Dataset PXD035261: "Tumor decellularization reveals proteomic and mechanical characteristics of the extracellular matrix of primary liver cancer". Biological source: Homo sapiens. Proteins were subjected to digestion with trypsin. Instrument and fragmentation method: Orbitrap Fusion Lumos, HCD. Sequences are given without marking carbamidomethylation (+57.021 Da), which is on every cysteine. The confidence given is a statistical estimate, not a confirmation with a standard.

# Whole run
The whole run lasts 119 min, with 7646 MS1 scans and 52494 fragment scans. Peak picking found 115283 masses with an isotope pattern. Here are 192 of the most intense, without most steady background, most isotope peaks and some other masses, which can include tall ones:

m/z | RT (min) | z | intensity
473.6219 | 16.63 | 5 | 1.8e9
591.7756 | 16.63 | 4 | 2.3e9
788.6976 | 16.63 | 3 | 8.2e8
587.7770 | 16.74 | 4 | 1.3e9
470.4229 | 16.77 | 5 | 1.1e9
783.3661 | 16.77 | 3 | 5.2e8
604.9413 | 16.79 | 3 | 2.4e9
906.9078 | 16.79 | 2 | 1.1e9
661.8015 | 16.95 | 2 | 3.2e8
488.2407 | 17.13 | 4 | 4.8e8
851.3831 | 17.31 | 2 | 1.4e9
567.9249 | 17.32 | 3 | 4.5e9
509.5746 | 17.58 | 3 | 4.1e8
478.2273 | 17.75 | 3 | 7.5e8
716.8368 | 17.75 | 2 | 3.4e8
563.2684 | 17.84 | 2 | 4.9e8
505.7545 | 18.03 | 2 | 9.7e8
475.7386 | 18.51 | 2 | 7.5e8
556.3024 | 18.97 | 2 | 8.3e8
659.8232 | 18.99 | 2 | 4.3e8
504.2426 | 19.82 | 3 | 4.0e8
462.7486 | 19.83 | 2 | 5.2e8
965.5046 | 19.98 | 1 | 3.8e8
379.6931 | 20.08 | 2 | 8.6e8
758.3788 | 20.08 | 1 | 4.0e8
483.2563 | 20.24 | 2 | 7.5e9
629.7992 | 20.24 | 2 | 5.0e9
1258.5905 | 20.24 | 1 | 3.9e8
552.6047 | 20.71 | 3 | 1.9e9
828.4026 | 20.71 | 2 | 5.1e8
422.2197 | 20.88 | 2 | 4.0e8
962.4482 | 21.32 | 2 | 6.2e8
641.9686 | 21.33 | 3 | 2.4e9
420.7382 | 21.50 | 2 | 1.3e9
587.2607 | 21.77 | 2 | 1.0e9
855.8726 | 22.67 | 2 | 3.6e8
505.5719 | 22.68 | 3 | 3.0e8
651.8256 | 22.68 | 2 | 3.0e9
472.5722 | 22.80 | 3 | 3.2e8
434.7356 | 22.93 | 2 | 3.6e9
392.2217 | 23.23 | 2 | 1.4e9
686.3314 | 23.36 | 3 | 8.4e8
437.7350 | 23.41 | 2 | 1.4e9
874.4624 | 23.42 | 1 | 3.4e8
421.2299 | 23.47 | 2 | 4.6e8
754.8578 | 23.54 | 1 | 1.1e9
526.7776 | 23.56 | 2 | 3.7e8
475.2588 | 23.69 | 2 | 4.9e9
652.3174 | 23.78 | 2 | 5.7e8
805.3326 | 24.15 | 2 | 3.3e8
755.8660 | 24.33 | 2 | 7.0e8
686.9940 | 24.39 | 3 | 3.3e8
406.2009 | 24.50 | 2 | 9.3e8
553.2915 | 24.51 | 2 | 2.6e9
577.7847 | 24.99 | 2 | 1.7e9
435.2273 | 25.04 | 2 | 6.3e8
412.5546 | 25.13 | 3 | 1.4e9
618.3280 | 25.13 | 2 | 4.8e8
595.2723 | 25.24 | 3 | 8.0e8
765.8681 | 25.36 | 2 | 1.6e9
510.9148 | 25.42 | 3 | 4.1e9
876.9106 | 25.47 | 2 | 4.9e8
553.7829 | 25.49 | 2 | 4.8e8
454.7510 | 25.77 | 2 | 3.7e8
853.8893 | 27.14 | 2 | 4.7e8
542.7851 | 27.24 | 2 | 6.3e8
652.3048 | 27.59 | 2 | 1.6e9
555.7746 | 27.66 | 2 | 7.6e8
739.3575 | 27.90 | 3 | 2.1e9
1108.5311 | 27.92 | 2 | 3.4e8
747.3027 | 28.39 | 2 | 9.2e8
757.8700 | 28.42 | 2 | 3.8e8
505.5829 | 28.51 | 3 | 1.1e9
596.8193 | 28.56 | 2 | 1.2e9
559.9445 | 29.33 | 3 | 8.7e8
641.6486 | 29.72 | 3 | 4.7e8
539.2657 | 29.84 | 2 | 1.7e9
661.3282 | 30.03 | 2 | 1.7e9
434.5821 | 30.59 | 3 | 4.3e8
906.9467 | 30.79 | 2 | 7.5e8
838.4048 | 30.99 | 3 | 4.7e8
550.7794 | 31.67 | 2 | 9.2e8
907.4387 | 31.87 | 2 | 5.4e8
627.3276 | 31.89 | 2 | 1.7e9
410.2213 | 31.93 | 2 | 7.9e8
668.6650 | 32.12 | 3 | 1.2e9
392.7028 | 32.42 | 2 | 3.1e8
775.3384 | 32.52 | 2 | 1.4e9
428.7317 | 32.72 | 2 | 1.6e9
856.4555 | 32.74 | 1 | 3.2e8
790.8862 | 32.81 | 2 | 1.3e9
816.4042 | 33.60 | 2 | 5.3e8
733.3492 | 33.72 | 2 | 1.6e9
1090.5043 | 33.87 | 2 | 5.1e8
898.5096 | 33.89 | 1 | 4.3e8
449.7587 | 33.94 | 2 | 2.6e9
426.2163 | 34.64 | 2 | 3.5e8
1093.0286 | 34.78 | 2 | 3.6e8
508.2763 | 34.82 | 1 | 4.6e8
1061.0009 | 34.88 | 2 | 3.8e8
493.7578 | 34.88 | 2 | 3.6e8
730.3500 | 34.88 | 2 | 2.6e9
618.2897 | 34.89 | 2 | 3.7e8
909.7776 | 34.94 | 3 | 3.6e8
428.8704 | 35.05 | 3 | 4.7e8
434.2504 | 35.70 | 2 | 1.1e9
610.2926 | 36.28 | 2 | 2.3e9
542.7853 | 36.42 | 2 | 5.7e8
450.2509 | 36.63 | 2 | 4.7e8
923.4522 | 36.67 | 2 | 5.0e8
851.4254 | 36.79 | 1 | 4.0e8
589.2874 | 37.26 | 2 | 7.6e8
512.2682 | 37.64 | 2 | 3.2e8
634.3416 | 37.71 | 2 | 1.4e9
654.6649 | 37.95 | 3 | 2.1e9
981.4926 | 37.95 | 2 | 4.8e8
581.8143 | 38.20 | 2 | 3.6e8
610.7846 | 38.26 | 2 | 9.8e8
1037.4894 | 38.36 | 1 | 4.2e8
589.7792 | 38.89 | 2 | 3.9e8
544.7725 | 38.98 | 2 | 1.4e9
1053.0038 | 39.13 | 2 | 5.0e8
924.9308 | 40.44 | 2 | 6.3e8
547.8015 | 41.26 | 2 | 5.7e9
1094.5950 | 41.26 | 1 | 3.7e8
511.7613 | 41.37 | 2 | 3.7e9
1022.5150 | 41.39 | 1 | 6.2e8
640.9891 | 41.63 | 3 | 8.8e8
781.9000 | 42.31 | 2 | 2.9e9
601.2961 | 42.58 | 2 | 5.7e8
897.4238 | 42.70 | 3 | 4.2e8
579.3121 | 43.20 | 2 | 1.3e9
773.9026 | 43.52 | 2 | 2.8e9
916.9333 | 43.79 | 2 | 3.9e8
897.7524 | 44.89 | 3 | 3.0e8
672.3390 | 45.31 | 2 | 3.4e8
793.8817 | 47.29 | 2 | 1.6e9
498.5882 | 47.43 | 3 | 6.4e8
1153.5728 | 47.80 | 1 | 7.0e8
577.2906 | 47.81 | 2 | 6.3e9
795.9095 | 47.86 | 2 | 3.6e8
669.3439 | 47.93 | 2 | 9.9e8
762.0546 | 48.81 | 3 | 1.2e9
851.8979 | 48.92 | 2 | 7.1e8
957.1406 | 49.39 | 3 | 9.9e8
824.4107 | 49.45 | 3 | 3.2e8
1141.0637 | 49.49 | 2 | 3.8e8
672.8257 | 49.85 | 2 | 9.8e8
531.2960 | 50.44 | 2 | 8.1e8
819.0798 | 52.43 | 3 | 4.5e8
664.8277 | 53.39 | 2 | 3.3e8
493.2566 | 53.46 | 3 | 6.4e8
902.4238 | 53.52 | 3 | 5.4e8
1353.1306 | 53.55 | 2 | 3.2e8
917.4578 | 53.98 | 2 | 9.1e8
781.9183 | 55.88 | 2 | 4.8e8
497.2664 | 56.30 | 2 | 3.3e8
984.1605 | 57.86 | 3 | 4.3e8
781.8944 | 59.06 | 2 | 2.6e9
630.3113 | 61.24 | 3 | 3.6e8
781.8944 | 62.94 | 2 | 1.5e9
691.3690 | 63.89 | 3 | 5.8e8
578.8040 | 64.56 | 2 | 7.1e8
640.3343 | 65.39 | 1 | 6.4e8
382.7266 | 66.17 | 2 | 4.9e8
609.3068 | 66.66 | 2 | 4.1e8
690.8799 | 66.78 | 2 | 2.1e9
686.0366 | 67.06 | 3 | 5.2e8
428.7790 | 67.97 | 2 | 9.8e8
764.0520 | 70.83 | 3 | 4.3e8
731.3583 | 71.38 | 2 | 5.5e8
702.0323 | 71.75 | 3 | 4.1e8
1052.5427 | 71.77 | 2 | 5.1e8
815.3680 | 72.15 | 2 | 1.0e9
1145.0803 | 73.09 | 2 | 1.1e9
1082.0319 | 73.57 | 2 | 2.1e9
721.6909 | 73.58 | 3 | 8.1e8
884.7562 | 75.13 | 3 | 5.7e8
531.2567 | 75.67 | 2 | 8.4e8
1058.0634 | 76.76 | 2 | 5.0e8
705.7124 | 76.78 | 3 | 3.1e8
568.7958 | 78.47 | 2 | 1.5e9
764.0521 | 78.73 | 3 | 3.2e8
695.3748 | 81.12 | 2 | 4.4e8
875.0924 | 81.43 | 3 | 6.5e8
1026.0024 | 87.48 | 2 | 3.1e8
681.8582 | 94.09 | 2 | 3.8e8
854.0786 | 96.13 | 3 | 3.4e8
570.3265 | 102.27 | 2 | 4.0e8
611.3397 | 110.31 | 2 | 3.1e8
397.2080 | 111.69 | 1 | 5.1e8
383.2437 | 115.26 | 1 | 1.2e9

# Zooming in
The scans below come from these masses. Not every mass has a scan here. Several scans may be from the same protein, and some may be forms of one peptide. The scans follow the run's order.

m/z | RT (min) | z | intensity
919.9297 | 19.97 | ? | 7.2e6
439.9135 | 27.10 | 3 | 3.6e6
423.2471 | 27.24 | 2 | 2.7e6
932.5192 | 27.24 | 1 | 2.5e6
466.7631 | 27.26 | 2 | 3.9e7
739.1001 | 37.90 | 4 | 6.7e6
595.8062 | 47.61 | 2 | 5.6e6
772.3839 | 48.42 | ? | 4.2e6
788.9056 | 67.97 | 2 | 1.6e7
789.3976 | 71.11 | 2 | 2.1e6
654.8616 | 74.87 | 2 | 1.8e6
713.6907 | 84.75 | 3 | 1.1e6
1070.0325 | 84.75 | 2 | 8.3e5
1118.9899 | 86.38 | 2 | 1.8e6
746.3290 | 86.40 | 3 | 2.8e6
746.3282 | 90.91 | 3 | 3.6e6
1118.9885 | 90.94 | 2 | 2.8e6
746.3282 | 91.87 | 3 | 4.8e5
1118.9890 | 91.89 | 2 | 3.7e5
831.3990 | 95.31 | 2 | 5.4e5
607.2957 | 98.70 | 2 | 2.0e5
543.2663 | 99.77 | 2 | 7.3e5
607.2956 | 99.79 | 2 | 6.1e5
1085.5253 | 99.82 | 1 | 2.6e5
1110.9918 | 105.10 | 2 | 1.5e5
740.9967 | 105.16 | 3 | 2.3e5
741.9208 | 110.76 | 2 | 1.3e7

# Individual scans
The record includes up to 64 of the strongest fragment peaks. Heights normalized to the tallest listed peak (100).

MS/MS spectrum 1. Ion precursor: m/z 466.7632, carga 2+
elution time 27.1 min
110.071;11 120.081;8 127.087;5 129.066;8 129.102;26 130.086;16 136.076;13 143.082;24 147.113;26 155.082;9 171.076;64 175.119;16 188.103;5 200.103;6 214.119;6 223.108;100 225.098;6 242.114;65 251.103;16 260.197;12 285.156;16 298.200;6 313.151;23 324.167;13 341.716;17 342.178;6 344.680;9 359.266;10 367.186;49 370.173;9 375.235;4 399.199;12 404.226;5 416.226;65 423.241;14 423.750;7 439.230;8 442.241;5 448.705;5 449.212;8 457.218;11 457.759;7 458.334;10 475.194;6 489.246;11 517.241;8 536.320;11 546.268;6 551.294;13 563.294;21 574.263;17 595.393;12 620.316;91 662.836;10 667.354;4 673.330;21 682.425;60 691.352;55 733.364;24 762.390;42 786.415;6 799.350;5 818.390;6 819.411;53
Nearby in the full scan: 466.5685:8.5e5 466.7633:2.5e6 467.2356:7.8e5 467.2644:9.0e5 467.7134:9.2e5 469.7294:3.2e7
Match: SYSHVVLK (confidence 99%)
Source protein: Carbohydrate sulfotransferase 4 (CHST4, Q8NCG5) (or a close relative)
Annotated peaks:
110.071,imm H
129.102,y1-H2O
130.086,y1-NH3
136.076,imm Y
147.113,y1
223.108,a2
251.103,b2
260.197,y2
298.200,y5++
324.167,internal SHV
341.716,y6++
359.266,y3
457.759,p-H2O++
458.334,y4
475.194,b4
546.268,a5
574.263,b5
595.393,y5
673.330,b6
682.425,y6
786.415,b7

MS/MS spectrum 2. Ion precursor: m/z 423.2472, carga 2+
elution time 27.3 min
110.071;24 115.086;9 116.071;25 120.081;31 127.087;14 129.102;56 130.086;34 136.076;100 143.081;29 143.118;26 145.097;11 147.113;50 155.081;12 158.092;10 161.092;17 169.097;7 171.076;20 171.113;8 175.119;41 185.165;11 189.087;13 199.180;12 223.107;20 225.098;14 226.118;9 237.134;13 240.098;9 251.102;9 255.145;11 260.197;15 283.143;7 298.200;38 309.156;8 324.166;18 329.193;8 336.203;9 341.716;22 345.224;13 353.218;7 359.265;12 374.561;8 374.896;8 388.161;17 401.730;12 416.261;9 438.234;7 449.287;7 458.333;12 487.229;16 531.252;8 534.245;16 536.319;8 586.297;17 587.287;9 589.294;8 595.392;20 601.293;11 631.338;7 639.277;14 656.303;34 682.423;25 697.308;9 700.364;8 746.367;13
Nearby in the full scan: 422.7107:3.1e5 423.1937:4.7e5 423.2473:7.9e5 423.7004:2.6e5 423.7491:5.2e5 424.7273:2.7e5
Against scan 1, this peptide measures about 87.03 Da lighter. The two peak together, so the shorter may have broken off the longer in the ion source. Recurring here: that scan's y1, y2, y3, y4, y5, y5++, y6 and y6++. Shifted by that mass: scan 1's b4 to 388.161 (b3 here), b5 to 487.229 (b4 here), b6 to 586.297 (b5 here).
Match: YSHVVLK (confidence 99%)
Source protein: Carbohydrate sulfotransferase 4 (CHST4, Q8NCG5) (or a close relative)
Annotated peaks:
110.071,imm H
129.102,y1-H2O
130.086,y1-NH3
136.076,imm Y
147.113,y1
223.107,a2
251.102,b2
260.197,y2
298.200,y5++
324.166,internal SHV
336.203,internal HVV
341.716,y6++
359.265,y3
388.161,b3
449.287,internal HVVL
458.333,y4
487.229,b4
586.297,b5
595.392,y5
682.423,y6

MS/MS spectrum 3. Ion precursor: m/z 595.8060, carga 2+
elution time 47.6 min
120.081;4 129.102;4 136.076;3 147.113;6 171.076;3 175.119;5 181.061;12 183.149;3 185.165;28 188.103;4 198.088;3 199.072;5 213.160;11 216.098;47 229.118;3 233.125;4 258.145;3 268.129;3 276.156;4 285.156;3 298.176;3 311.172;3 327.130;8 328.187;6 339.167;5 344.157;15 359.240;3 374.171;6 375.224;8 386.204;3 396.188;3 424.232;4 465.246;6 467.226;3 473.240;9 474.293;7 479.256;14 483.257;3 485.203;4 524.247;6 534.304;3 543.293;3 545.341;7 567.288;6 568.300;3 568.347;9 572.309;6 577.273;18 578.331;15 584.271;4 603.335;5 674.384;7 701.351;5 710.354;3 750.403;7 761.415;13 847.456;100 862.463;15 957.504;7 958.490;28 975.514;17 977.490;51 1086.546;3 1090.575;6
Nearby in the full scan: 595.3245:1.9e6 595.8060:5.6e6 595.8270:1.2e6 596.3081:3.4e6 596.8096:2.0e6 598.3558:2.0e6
Match: SQQPFEVVEK (confidence 99%)
Source protein: Carbohydrate sulfotransferase 4 (CHST4, Q8NCG5)
Annotated peaks:
120.081,imm F
129.102,y1-H2O
147.113,y1
188.103,a2
198.088,b2-H2O
199.072,b2-NH3
216.098,b2
229.118,internal EV
258.145,y2-H2O
276.156,y2
327.130,b3-NH3
328.187,internal EVV
344.157,b3
374.171,internal PFE
375.224,y3
424.232,y7++
473.240,internal PFEV
474.293,y4
479.256,y8-H2O++
572.309,internal PFEVV
603.335,y5
701.351,internal PFEVVE
750.403,y6
847.456,y7
957.504,y8-H2O
958.490,y8-NH3
975.514,y8
1086.546,y9-NH3

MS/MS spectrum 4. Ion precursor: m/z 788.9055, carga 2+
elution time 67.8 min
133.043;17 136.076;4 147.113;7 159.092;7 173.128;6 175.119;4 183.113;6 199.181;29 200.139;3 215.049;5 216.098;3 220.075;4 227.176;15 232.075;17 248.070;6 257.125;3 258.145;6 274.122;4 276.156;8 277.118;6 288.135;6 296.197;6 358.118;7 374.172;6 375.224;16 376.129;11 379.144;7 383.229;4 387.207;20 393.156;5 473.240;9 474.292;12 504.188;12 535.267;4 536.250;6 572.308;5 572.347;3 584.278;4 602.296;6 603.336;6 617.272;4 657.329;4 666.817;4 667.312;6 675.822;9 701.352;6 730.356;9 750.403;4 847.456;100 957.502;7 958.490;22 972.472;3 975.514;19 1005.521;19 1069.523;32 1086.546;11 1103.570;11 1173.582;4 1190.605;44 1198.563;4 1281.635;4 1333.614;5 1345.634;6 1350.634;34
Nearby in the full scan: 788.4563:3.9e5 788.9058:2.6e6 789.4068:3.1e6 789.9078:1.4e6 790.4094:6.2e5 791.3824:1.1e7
Against scan 3, the neutral mass is about 386.20 Da heavier. Shared peaks include scan 3's y1, y2, y3, y4, y5, y6, y7 and y8. Moved by the same mass: scan 3's b2 to 602.296 (b5 here), b3 to 730.356 (b6 here).
Match: LLCSQQPFEVVEK (confidence 99%)
Source protein: Carbohydrate sulfotransferase 4 (CHST4, Q8NCG5)
Annotated peaks:
133.043,imm C(cam)
147.113,y1
199.181,a2
216.098,internal SQ
220.075,internal CS-CO
227.176,b2
248.070,internal CS
257.125,internal QQ
258.145,y2-H2O
274.122,internal LC
276.156,y2
277.118,internal FE
358.118,internal CSQ-H2O
374.172,internal PFE
375.224,y3
376.129,internal CSQ
387.207,b3
473.240,internal PFEV
474.292,y4
504.188,internal CSQQ
572.308,internal PFEVV
602.296,b5
603.336,y5
666.817,y11-H2O++
667.312,y11-NH3++
675.822,y11++
701.352,internal PFEVVE
730.356,b6
750.403,y6
847.456,y7
957.502,y8-H2O
958.490,y8-NH3
975.514,y8
1086.546,y9-NH3
1103.570,y9
1173.582,y10-NH3
1190.605,y10
1333.614,y11-NH3
1350.634,y11

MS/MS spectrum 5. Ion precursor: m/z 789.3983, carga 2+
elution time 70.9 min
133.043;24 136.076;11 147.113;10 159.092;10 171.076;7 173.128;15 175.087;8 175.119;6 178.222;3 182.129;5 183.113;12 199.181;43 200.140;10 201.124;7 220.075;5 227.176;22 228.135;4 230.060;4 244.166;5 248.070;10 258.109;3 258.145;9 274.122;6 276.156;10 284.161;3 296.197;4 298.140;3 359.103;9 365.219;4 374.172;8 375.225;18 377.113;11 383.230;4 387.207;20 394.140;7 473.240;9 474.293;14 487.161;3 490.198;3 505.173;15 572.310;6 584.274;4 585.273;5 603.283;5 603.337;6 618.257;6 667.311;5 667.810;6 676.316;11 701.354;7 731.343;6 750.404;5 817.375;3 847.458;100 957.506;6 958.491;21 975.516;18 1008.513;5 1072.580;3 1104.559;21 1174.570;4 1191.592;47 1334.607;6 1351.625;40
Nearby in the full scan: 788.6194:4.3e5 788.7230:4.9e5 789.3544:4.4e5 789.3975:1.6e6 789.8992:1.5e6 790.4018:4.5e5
Compared with scan 4, this peptide measures about 0.99 Da heavier. Recurring here: that scan's y1, y2, y3, y4, y5, y6, y7 and y8. Moved by the same mass: scan 4's b5 to 603.283, b6 to 731.343, y9 to 1104.559, y10 to 1191.592, y11 to 1351.625.
Match: LLCSQ[+0.9840]QPFEVVEK (confidence 99%)
Source protein: Carbohydrate sulfotransferase 4 (CHST4, Q8NCG5)
Annotated peaks:
133.043,imm C(cam)
147.113,y1
199.181,a2
220.075,internal CS-CO
227.176,b2
230.060,internal CS-H2O
248.070,internal CS
258.109,internal Q[+0.9840]Q
258.145,y2-H2O
274.122,internal LC
276.156,y2
359.103,internal CSQ[+0.9840]-H2O
374.172,internal PFE
375.225,y3
377.113,internal CSQ[+0.9840]
387.207,b3
473.240,internal PFEV
474.293,y4
490.198,internal LCSQ[+0.9840]
505.173,internal CSQ[+0.9840]Q
572.310,internal PFEVV
585.273,b5-H2O
603.283,b5
603.337,y5
667.311,y11-H2O++
667.810,y11-H2O++ M+1
676.316,y11++
701.354,internal PFEVVE
731.343,b6
750.404,y6
847.458,y7
957.506,y8-H2O
958.491,y8-NH3
975.516,y8
1104.559,y9
1174.570,y10-NH3
1191.592,y10
1334.607,y11-NH3
1351.625,y11

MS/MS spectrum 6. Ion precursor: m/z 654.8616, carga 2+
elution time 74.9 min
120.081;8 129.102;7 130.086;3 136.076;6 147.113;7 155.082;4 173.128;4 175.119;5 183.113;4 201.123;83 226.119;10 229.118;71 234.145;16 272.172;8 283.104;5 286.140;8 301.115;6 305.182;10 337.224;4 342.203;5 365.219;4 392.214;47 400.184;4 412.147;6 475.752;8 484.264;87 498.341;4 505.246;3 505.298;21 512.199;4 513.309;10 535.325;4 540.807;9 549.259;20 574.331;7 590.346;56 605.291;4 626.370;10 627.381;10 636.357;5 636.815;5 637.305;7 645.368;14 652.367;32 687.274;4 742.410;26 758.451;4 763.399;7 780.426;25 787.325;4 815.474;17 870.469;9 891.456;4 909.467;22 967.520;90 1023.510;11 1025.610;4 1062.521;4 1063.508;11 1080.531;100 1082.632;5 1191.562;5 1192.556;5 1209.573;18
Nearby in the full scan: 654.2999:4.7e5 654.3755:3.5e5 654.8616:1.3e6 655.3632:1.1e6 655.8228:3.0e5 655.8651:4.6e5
Match: DIIPQDEIIPR (confidence 99%)
Source protein: Carbohydrate sulfotransferase 4 (CHST4, Q8NCG5)
Annotated peaks:
175.119,y1
201.123,a2
226.119,internal PQ
229.118,b2
272.172,y2
342.203,b3
475.752,y8-NH3++
484.264,y8++
498.341,y4
540.807,y9++
627.381,y5
742.410,y6
870.469,y7
967.520,y8

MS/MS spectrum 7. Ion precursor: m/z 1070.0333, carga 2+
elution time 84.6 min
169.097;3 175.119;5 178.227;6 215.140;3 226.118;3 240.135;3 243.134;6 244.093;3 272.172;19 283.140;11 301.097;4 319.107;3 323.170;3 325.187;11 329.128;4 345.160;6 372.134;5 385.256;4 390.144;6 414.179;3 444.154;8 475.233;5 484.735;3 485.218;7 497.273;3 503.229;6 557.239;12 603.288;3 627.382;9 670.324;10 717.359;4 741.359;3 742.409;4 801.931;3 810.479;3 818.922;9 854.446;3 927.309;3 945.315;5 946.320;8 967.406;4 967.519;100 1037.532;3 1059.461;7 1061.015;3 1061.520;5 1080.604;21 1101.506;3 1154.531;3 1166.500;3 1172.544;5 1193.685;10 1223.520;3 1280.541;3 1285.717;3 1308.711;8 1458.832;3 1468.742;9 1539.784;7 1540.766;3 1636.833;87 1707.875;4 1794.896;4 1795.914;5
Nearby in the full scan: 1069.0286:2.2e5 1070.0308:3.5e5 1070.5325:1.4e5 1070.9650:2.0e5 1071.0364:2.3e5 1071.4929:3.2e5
Compared with scan 6, this peptide measures about 830.34 Da heavier. The peaks in common include scan 6's y1, y2, y5, y6 and y8. Moved by the same mass: scan 6's b2 to 1059.461 (b10 here), b3 to 1172.544 (b11 here).
Match: ALCSAPACDIIPQDEIIPR (confidence 99%)
Source protein: Carbohydrate sulfotransferase 4 (CHST4, Q8NCG5)
Annotated peaks:
169.097,internal AP
175.119,y1
215.140,internal EI-CO
226.118,internal PQ
240.135,internal APA
243.134,internal EI
244.093,internal QD
272.172,y2
301.097,internal CSA-H2O
319.107,internal CSA
329.128,internal PAC
345.160,b3
385.256,y3
414.179,b4-H2O
444.154,internal PACD
475.233,a5
485.218,b5-H2O
503.229,b5
557.239,internal PACDI
627.382,y5
670.324,internal PACDII
742.409,y6
818.922,y14++
854.446,y15++
967.519,y8
1059.461,b10
1061.520,p-NH3++
1080.604,y9
1154.531,b11-H2O
1172.544,b11
1193.685,y10
1308.711,y11
1468.742,y12
1539.784,y13
1636.833,y14
1707.875,y15
1794.896,y16

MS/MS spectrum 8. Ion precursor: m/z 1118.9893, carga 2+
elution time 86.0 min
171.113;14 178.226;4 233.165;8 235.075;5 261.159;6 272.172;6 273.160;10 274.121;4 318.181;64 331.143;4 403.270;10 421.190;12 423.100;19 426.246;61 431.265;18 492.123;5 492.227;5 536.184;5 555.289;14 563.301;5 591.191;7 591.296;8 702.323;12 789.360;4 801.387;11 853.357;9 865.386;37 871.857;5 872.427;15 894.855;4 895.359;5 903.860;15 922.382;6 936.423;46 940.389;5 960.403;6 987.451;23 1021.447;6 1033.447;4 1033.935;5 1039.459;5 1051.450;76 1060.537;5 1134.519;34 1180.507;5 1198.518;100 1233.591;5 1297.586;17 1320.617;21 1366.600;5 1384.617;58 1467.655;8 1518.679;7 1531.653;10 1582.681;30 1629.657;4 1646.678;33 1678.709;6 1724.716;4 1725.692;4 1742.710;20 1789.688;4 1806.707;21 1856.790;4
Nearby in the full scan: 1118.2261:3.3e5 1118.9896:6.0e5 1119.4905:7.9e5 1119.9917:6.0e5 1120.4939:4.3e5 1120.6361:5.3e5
Match: AVFLCDM[+15.9949]SVFDAYM[+15.9949]EPGPR (confidence 99%)
Source protein: Carbohydrate sulfotransferase 4 (CHST4, Q8NCG5)
Annotated peaks:
171.113,b2
233.165,internal FL-CO
235.075,internal M[+15.9949]S
261.159,internal FL
272.172,y2
274.121,internal LC
318.181,b3
403.270,a4
421.190,internal FLC
423.100,internal CDM[+15.9949]
426.246,y4
431.265,b4
536.184,internal LCDM[+15.9949]
555.289,y5
563.301,a5
591.296,b5
702.323,y6
789.360,b7-CH4SO
801.387,y7-CH4SO
853.357,b7
865.386,y7
871.857,y15-CH4SO++
872.427,y8-CH4SO
894.855,y15-H2O++
895.359,y15-H2O++ M+1
903.860,y15++
922.382,b8-H2O
936.423,y8
940.389,b8
960.403,y16++
987.451,y9-CH4SO
1021.447,b9-H2O
1033.447,y9-H2O
1033.935,y17++
1039.459,b9
1051.450,y9
1134.519,y10-CH4SO
1180.507,y10-H2O
1198.518,y10
1233.591,y11-CH4SO
1297.586,y11
1320.617,y12-CH4SO
1366.600,y12-H2O
1384.617,y12
1467.655,y13-CH4SO
1531.653,y13
1582.681,y14-CH4SO
1629.657,y14-NH3
1646.678,y14
1742.710,y15-CH4SO
1789.688,y15-NH3
1806.707,y15

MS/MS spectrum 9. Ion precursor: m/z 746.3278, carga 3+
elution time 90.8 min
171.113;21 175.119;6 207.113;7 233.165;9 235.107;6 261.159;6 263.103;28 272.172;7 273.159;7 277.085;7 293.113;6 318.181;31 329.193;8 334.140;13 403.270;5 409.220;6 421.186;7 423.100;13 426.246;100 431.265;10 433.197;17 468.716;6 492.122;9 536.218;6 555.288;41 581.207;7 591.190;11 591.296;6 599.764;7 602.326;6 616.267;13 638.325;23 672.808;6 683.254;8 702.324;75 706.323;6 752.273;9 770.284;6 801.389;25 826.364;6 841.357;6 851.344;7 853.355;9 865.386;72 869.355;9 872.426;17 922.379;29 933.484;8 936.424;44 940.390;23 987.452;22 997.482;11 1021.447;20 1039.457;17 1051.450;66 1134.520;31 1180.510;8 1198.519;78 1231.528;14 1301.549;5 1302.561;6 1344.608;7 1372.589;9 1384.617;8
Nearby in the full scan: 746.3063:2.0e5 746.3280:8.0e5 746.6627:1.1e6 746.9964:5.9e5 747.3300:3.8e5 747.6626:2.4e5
Same neutral mass as scan 8, at another charge, but 5 min later. Recurring here: that scan's y4, y5, y6, y7, y8, y9, y10 and y12.
Match: AVFLCDM[+15.9949]SVFDAYM[+15.9949]EPGPR (confidence 99%)
Source protein: Carbohydrate sulfotransferase 4 (CHST4, Q8NCG5)
Annotated peaks:
171.113,b2
175.119,y1
207.113,internal AY-CO
233.165,internal FL-CO
235.107,internal AY
261.159,internal FL
263.103,internal FD
272.172,y2
277.085,internal M[+15.9949]E
318.181,b3
329.193,y3
334.140,internal FDA
403.270,a4
409.220,y4-NH3
423.100,internal CDM[+15.9949]
426.246,y4
431.265,b4
433.197,y7++
468.716,y8++
536.218,internal FLCD
555.288,y5
591.296,b5
599.764,y10++
638.325,y6-CH4SO
702.324,y6
706.323,b6
801.389,y7-CH4SO
853.355,b7
865.386,y7
872.426,y8-CH4SO
922.379,b8-H2O
936.424,y8
940.390,b8
987.452,y9-CH4SO
1021.447,b9-H2O
1039.457,b9
1051.450,y9
1134.520,y10-CH4SO
1180.510,y10-H2O
1198.519,y10
1301.549,b11
1302.561,b11 M+1
1372.589,b12
1384.617,y12

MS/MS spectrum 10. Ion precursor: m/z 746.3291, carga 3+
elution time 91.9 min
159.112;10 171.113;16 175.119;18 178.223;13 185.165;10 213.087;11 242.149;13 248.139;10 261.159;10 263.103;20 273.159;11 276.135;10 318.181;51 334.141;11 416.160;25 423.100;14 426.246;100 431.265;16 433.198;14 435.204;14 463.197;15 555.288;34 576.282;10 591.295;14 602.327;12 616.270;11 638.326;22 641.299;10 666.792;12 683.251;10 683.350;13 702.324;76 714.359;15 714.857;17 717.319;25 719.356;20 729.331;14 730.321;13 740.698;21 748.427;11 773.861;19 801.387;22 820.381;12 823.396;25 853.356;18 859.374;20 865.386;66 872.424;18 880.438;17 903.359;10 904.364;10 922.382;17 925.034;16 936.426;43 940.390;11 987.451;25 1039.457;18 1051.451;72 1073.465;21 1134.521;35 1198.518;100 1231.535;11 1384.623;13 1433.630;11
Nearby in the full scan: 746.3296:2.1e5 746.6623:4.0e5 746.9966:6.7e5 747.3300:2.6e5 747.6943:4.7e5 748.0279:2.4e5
The same neutral mass as scan 8, at another charge, but 6 min later. Shared peaks include that scan's y4, y5, y6, y7, y8, y9, y10 and y12.
Match: AVFLCDM[+15.9949]SVFDAYM[+15.9949]EPGPR (confidence 99%)
Source protein: Carbohydrate sulfotransferase 4 (CHST4, Q8NCG5)
Annotated peaks:
171.113,b2
175.119,y1
261.159,internal FL
263.103,internal FD
318.181,b3
334.141,internal M[+15.9949]SV
423.100,internal CDM[+15.9949]
426.246,y4
431.265,b4
433.198,y7++
555.288,y5
591.295,b5
638.326,y6-CH4SO
702.324,y6
801.387,y7-CH4SO
853.356,b7
865.386,y7
872.424,y8-CH4SO
922.382,b8-H2O
936.426,y8
940.390,b8
987.451,y9-CH4SO
1039.457,b9
1051.451,y9
1134.521,y10-CH4SO
1198.518,y10
1384.623,y12
Another precursor seems to contribute: QFGFIVLTTSAGIM[+15.9949]DHEEAR/3 at m/z 746.70, with b2 276.135, y5 641.299, y7 903.359, y9 1073.465, y11 1231.535, y13 1433.630

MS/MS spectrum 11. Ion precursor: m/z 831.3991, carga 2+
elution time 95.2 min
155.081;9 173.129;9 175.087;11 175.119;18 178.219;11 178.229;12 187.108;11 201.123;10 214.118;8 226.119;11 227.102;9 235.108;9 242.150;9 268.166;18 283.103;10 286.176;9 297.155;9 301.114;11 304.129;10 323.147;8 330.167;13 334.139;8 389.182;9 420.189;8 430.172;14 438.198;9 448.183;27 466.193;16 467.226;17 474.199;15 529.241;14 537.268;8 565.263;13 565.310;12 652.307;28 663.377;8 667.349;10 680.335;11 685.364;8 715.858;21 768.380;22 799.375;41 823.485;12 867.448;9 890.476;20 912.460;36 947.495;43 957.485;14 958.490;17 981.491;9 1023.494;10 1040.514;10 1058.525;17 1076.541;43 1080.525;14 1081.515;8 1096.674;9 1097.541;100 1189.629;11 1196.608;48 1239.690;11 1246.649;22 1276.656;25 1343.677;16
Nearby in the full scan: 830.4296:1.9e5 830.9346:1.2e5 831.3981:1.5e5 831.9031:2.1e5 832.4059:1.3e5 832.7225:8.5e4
Match: SGSSFVGQLFGQHPDV (confidence 99%)
Source protein: Carbohydrate sulfotransferase 4 (CHST4, Q8NCG5)
Annotated peaks:
235.108,internal SF
242.150,internal QL
301.114,b4-H2O
323.147,internal GQH
330.167,y3
438.198,a5
448.183,b5-H2O
466.193,b5
467.226,y4
537.268,a6
565.263,b6
652.307,y6
715.858,y13++
799.375,y7
912.460,y8
1023.494,y9-NH3
1040.514,y9
1097.541,y10
1196.608,y11
1343.677,y12

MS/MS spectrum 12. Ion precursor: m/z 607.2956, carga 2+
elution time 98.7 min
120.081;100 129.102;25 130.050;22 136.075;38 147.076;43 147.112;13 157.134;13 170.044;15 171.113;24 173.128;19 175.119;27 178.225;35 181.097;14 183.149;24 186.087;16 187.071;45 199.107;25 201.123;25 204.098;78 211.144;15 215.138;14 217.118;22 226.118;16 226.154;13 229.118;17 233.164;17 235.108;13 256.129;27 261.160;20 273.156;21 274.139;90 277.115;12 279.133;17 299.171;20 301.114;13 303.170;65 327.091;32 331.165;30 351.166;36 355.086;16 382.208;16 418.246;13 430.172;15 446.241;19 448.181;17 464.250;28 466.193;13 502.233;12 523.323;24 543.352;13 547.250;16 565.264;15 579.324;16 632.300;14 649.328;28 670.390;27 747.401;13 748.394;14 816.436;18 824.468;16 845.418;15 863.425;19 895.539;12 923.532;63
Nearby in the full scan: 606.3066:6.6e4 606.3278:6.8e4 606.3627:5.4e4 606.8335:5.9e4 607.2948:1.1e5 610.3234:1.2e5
Relative to scan 11, the neutral mass is about 448.21 Da lighter. Shared peaks include that scan's b5 and b6. Moved by the same mass: that scan's y6 to 204.098 (y2 here), y7 to 351.166 (y3 here), y8 to 464.250 (y4 here), y10 to 649.328 (y6 here), y11 to 748.394 (y7 here).
Match: SGSSFVGQLFGQ (confidence 99%)
Source protein: Carbohydrate sulfotransferase 4 (CHST4, Q8NCG5)
Annotated peaks:
120.081,imm F
130.050,y1-NH3
147.076,y1
186.087,y2-H2O
187.071,y2-NH3
204.098,y2
299.171,internal GQL
301.114,b4-H2O
351.166,y3
446.241,y4-H2O
448.181,b5-H2O
464.250,y4
466.193,b5
547.250,b6-H2O
565.264,b6
632.300,y6-NH3
649.328,y6
748.394,y7
845.418,b9-H2O
863.425,b9

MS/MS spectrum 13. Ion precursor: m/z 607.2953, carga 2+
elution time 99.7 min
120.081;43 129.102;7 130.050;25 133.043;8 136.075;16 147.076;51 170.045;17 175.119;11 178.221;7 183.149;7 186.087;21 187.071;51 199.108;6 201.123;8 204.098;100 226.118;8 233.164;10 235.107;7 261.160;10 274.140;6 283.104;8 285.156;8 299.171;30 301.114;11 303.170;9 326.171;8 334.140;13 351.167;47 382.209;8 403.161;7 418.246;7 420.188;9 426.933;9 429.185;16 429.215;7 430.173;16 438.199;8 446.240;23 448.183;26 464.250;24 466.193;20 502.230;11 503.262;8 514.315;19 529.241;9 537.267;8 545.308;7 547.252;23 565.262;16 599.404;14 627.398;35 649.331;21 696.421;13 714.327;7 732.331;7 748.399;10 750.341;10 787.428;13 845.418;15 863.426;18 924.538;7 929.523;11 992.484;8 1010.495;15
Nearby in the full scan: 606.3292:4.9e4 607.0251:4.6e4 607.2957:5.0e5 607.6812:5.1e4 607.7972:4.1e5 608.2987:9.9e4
The same precursor as scan 12. The peaks in common include that scan's b6, b9, y1, y2, y3, y4, y6 and y7.
Match: SGSSFVGQLFGQ (confidence 99%)
Source protein: Carbohydrate sulfotransferase 4 (CHST4, Q8NCG5)
Annotated peaks:
120.081,imm F
130.050,y1-NH3
147.076,y1
186.087,y2-H2O
187.071,y2-NH3
204.098,y2
233.164,internal LF-CO
235.107,internal SF
261.160,internal LF
285.156,internal VGQ
299.171,internal GQL
301.114,b4-H2O
334.140,y3-NH3
351.167,y3
438.199,a5
446.240,y4-H2O
448.183,b5-H2O
464.250,y4
466.193,b5
537.267,a6
547.252,b6-H2O
565.262,b6
649.331,y6
732.331,b8-H2O
748.399,y7
750.341,b8
845.418,b9-H2O
863.426,b9
992.484,b10-H2O
1010.495,b10

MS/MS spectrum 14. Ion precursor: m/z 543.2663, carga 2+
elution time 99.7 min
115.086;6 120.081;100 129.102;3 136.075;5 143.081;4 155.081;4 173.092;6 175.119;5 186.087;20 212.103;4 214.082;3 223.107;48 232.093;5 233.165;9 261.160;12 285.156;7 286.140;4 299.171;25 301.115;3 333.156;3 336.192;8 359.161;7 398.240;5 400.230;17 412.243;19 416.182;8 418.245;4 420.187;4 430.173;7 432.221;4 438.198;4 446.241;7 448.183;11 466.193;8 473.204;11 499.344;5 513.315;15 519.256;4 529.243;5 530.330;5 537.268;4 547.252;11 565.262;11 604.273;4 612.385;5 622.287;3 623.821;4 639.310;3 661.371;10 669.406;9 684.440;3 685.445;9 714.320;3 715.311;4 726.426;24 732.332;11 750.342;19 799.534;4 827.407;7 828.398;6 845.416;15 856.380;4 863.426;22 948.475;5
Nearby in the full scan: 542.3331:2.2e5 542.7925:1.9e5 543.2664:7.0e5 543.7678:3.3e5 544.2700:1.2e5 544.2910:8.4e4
Compared with scan 13, this peptide measures about 128.06 Da lighter. The two peak together, so the shorter may have broken off the longer in the ion source. The peaks in common include scan 13's b5, b6, b8 and b9. Shifted by that mass: that scan's y3 to 223.107 (y2 here), y4 to 336.192 (y3 here).
Match: SGSSFVGQLFG (confidence 99%)
Source protein: Carbohydrate sulfotransferase 4 (CHST4, Q8NCG5)
Annotated peaks:
120.081,imm F
186.087,internal GQ
214.082,b3-H2O
223.107,y2
232.093,b3
233.165,internal LF-CO
261.160,internal LF
285.156,internal VGQ
299.171,internal GQL
301.115,b4-H2O
336.192,y3
398.240,internal VGQL
432.221,internal FVGQ
438.198,a5
446.241,y4-H2O
448.183,b5-H2O
466.193,b5
537.268,a6
547.252,b6-H2O
565.262,b6
604.273,b7-H2O
622.287,b7
732.332,b8-H2O
750.342,b8
845.416,b9-H2O
863.426,b9

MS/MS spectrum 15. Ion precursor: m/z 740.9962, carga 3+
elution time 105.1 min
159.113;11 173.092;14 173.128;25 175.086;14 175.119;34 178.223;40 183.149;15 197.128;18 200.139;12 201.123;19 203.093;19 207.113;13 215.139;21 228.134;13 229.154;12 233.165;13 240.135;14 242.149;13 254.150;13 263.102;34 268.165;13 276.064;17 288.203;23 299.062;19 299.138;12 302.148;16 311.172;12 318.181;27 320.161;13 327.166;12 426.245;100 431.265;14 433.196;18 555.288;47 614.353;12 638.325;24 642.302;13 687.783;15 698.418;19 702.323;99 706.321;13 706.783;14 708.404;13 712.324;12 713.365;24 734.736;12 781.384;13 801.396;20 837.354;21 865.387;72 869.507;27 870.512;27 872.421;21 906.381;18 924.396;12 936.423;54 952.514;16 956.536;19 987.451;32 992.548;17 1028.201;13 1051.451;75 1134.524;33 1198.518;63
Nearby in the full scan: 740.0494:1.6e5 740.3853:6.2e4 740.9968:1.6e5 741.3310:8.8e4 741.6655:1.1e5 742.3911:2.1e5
Against scan 9, this peptide measures about 15.99 Da lighter. Shared peaks include that scan's y4, y5, y6, y7, y7++, y8, y9 and y10. Moved by the same mass: scan 9's b7 to 837.354, b8 to 924.396.
Match: AVFLCDMSVFDAYM[+15.9949]EPGPR (confidence 99%)
Source protein: Carbohydrate sulfotransferase 4 (CHST4, Q8NCG5)
Annotated peaks:
175.119,y1
263.102,internal FD
276.064,internal CD
318.181,b3
426.245,y4
431.265,b4
433.196,y7++
555.288,y5
638.325,y6-CH4SO
702.323,y6
706.321,b6
837.354,b7
865.387,y7
872.421,y8-CH4SO
906.381,b8-H2O
924.396,b8
936.423,y8
987.451,y9-CH4SO
1051.451,y9
1134.524,y10-CH4SO
1198.518,y10

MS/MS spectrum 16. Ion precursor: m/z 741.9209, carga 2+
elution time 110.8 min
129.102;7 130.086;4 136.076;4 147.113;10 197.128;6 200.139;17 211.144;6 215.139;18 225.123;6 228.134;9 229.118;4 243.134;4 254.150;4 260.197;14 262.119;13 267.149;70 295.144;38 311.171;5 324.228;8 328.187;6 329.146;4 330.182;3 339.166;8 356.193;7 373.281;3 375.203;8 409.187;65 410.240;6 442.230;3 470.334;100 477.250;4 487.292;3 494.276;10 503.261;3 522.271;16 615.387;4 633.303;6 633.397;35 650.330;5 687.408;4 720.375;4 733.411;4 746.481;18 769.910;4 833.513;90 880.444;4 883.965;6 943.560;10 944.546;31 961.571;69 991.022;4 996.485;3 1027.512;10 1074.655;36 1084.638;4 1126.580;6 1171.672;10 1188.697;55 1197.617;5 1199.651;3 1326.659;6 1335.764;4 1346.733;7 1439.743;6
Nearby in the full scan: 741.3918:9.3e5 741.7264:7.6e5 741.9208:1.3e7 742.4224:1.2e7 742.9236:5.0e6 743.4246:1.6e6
Match: FFNLQSLYPLLK (confidence 99%)
Source protein: Carbohydrate sulfotransferase 4 (CHST4, Q8NCG5)
Annotated peaks:
129.102,y1-H2O
130.086,y1-NH3
136.076,imm Y
147.113,y1
200.139,internal NL-CO
211.144,internal PL
228.134,internal NL
260.197,y2
262.119,internal FN
267.149,a2
295.144,b2
324.228,internal PLL
356.193,internal NLQ
373.281,y3
375.203,internal FNL
409.187,b3
470.334,y4
487.292,internal LYPL
494.276,a4
503.261,internal FNLQ
522.271,b4
633.303,b5-NH3
633.397,y5
650.330,b5
733.411,p-NH3++
746.481,y6
833.513,y7
943.560,y8-H2O
944.546,y8-NH3
961.571,y8
996.485,b8-NH3
1074.655,y9
1171.672,y10-NH3
1188.697,y10
1335.764,y11

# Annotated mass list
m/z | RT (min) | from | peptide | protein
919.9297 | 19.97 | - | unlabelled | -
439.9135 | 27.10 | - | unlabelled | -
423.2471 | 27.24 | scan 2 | YSHVVLK | CHST4 (or a close relative)
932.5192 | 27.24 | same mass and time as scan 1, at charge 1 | SYSHVVLK | CHST4 (or a close relative)
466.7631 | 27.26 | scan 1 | SYSHVVLK | CHST4 (or a close relative)
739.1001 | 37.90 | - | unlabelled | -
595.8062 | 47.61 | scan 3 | SQQPFEVVEK | CHST4
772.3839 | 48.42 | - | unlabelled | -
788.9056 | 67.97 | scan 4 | LLCSQQPFEVVEK | CHST4
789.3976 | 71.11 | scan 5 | LLCSQ[+0.9840]QPFEVVEK | CHST4
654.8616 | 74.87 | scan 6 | DIIPQDEIIPR | CHST4
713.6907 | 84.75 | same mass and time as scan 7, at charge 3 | ALCSAPACDIIPQDEIIPR | CHST4
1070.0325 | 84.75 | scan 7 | ALCSAPACDIIPQDEIIPR | CHST4
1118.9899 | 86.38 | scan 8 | AVFLCDM[+15.9949]SVFDAYM[+15.9949]EPGPR | CHST4
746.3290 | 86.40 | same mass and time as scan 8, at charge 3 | AVFLCDM[+15.9949]SVFDAYM[+15.9949]EPGPR | CHST4
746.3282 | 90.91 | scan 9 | AVFLCDM[+15.9949]SVFDAYM[+15.9949]EPGPR | CHST4
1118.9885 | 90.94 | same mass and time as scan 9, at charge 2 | AVFLCDM[+15.9949]SVFDAYM[+15.9949]EPGPR | CHST4
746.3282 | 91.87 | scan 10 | AVFLCDM[+15.9949]SVFDAYM[+15.9949]EPGPR | CHST4
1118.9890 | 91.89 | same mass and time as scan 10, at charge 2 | AVFLCDM[+15.9949]SVFDAYM[+15.9949]EPGPR | CHST4
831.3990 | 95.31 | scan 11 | SGSSFVGQLFGQHPDV | CHST4
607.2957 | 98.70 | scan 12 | SGSSFVGQLFGQ | CHST4
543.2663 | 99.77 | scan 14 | SGSSFVGQLFG | CHST4
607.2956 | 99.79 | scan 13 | SGSSFVGQLFGQ | CHST4
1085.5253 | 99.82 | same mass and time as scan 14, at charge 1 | SGSSFVGQLFG | CHST4
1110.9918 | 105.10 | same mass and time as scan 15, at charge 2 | AVFLCDMSVFDAYM[+15.9949]EPGPR | CHST4
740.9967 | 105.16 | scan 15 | AVFLCDMSVFDAYM[+15.9949]EPGPR | CHST4
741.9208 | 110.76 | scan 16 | FFNLQSLYPLLK | CHST4

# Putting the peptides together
- Scans 1, 2, 3, 4, 5, 6, 7, 8, 9, 10, 11, 12, 13, 14, 15 and 16: 11 peptides of Carbohydrate sulfotransferase 4 (CHST4, Q8NCG5). These scans cover residues 53-68, 100-118, 131-149, 154-166, 170-177 and 181-192 of its 386 residues. 2 of the peptides could also come from a close relative.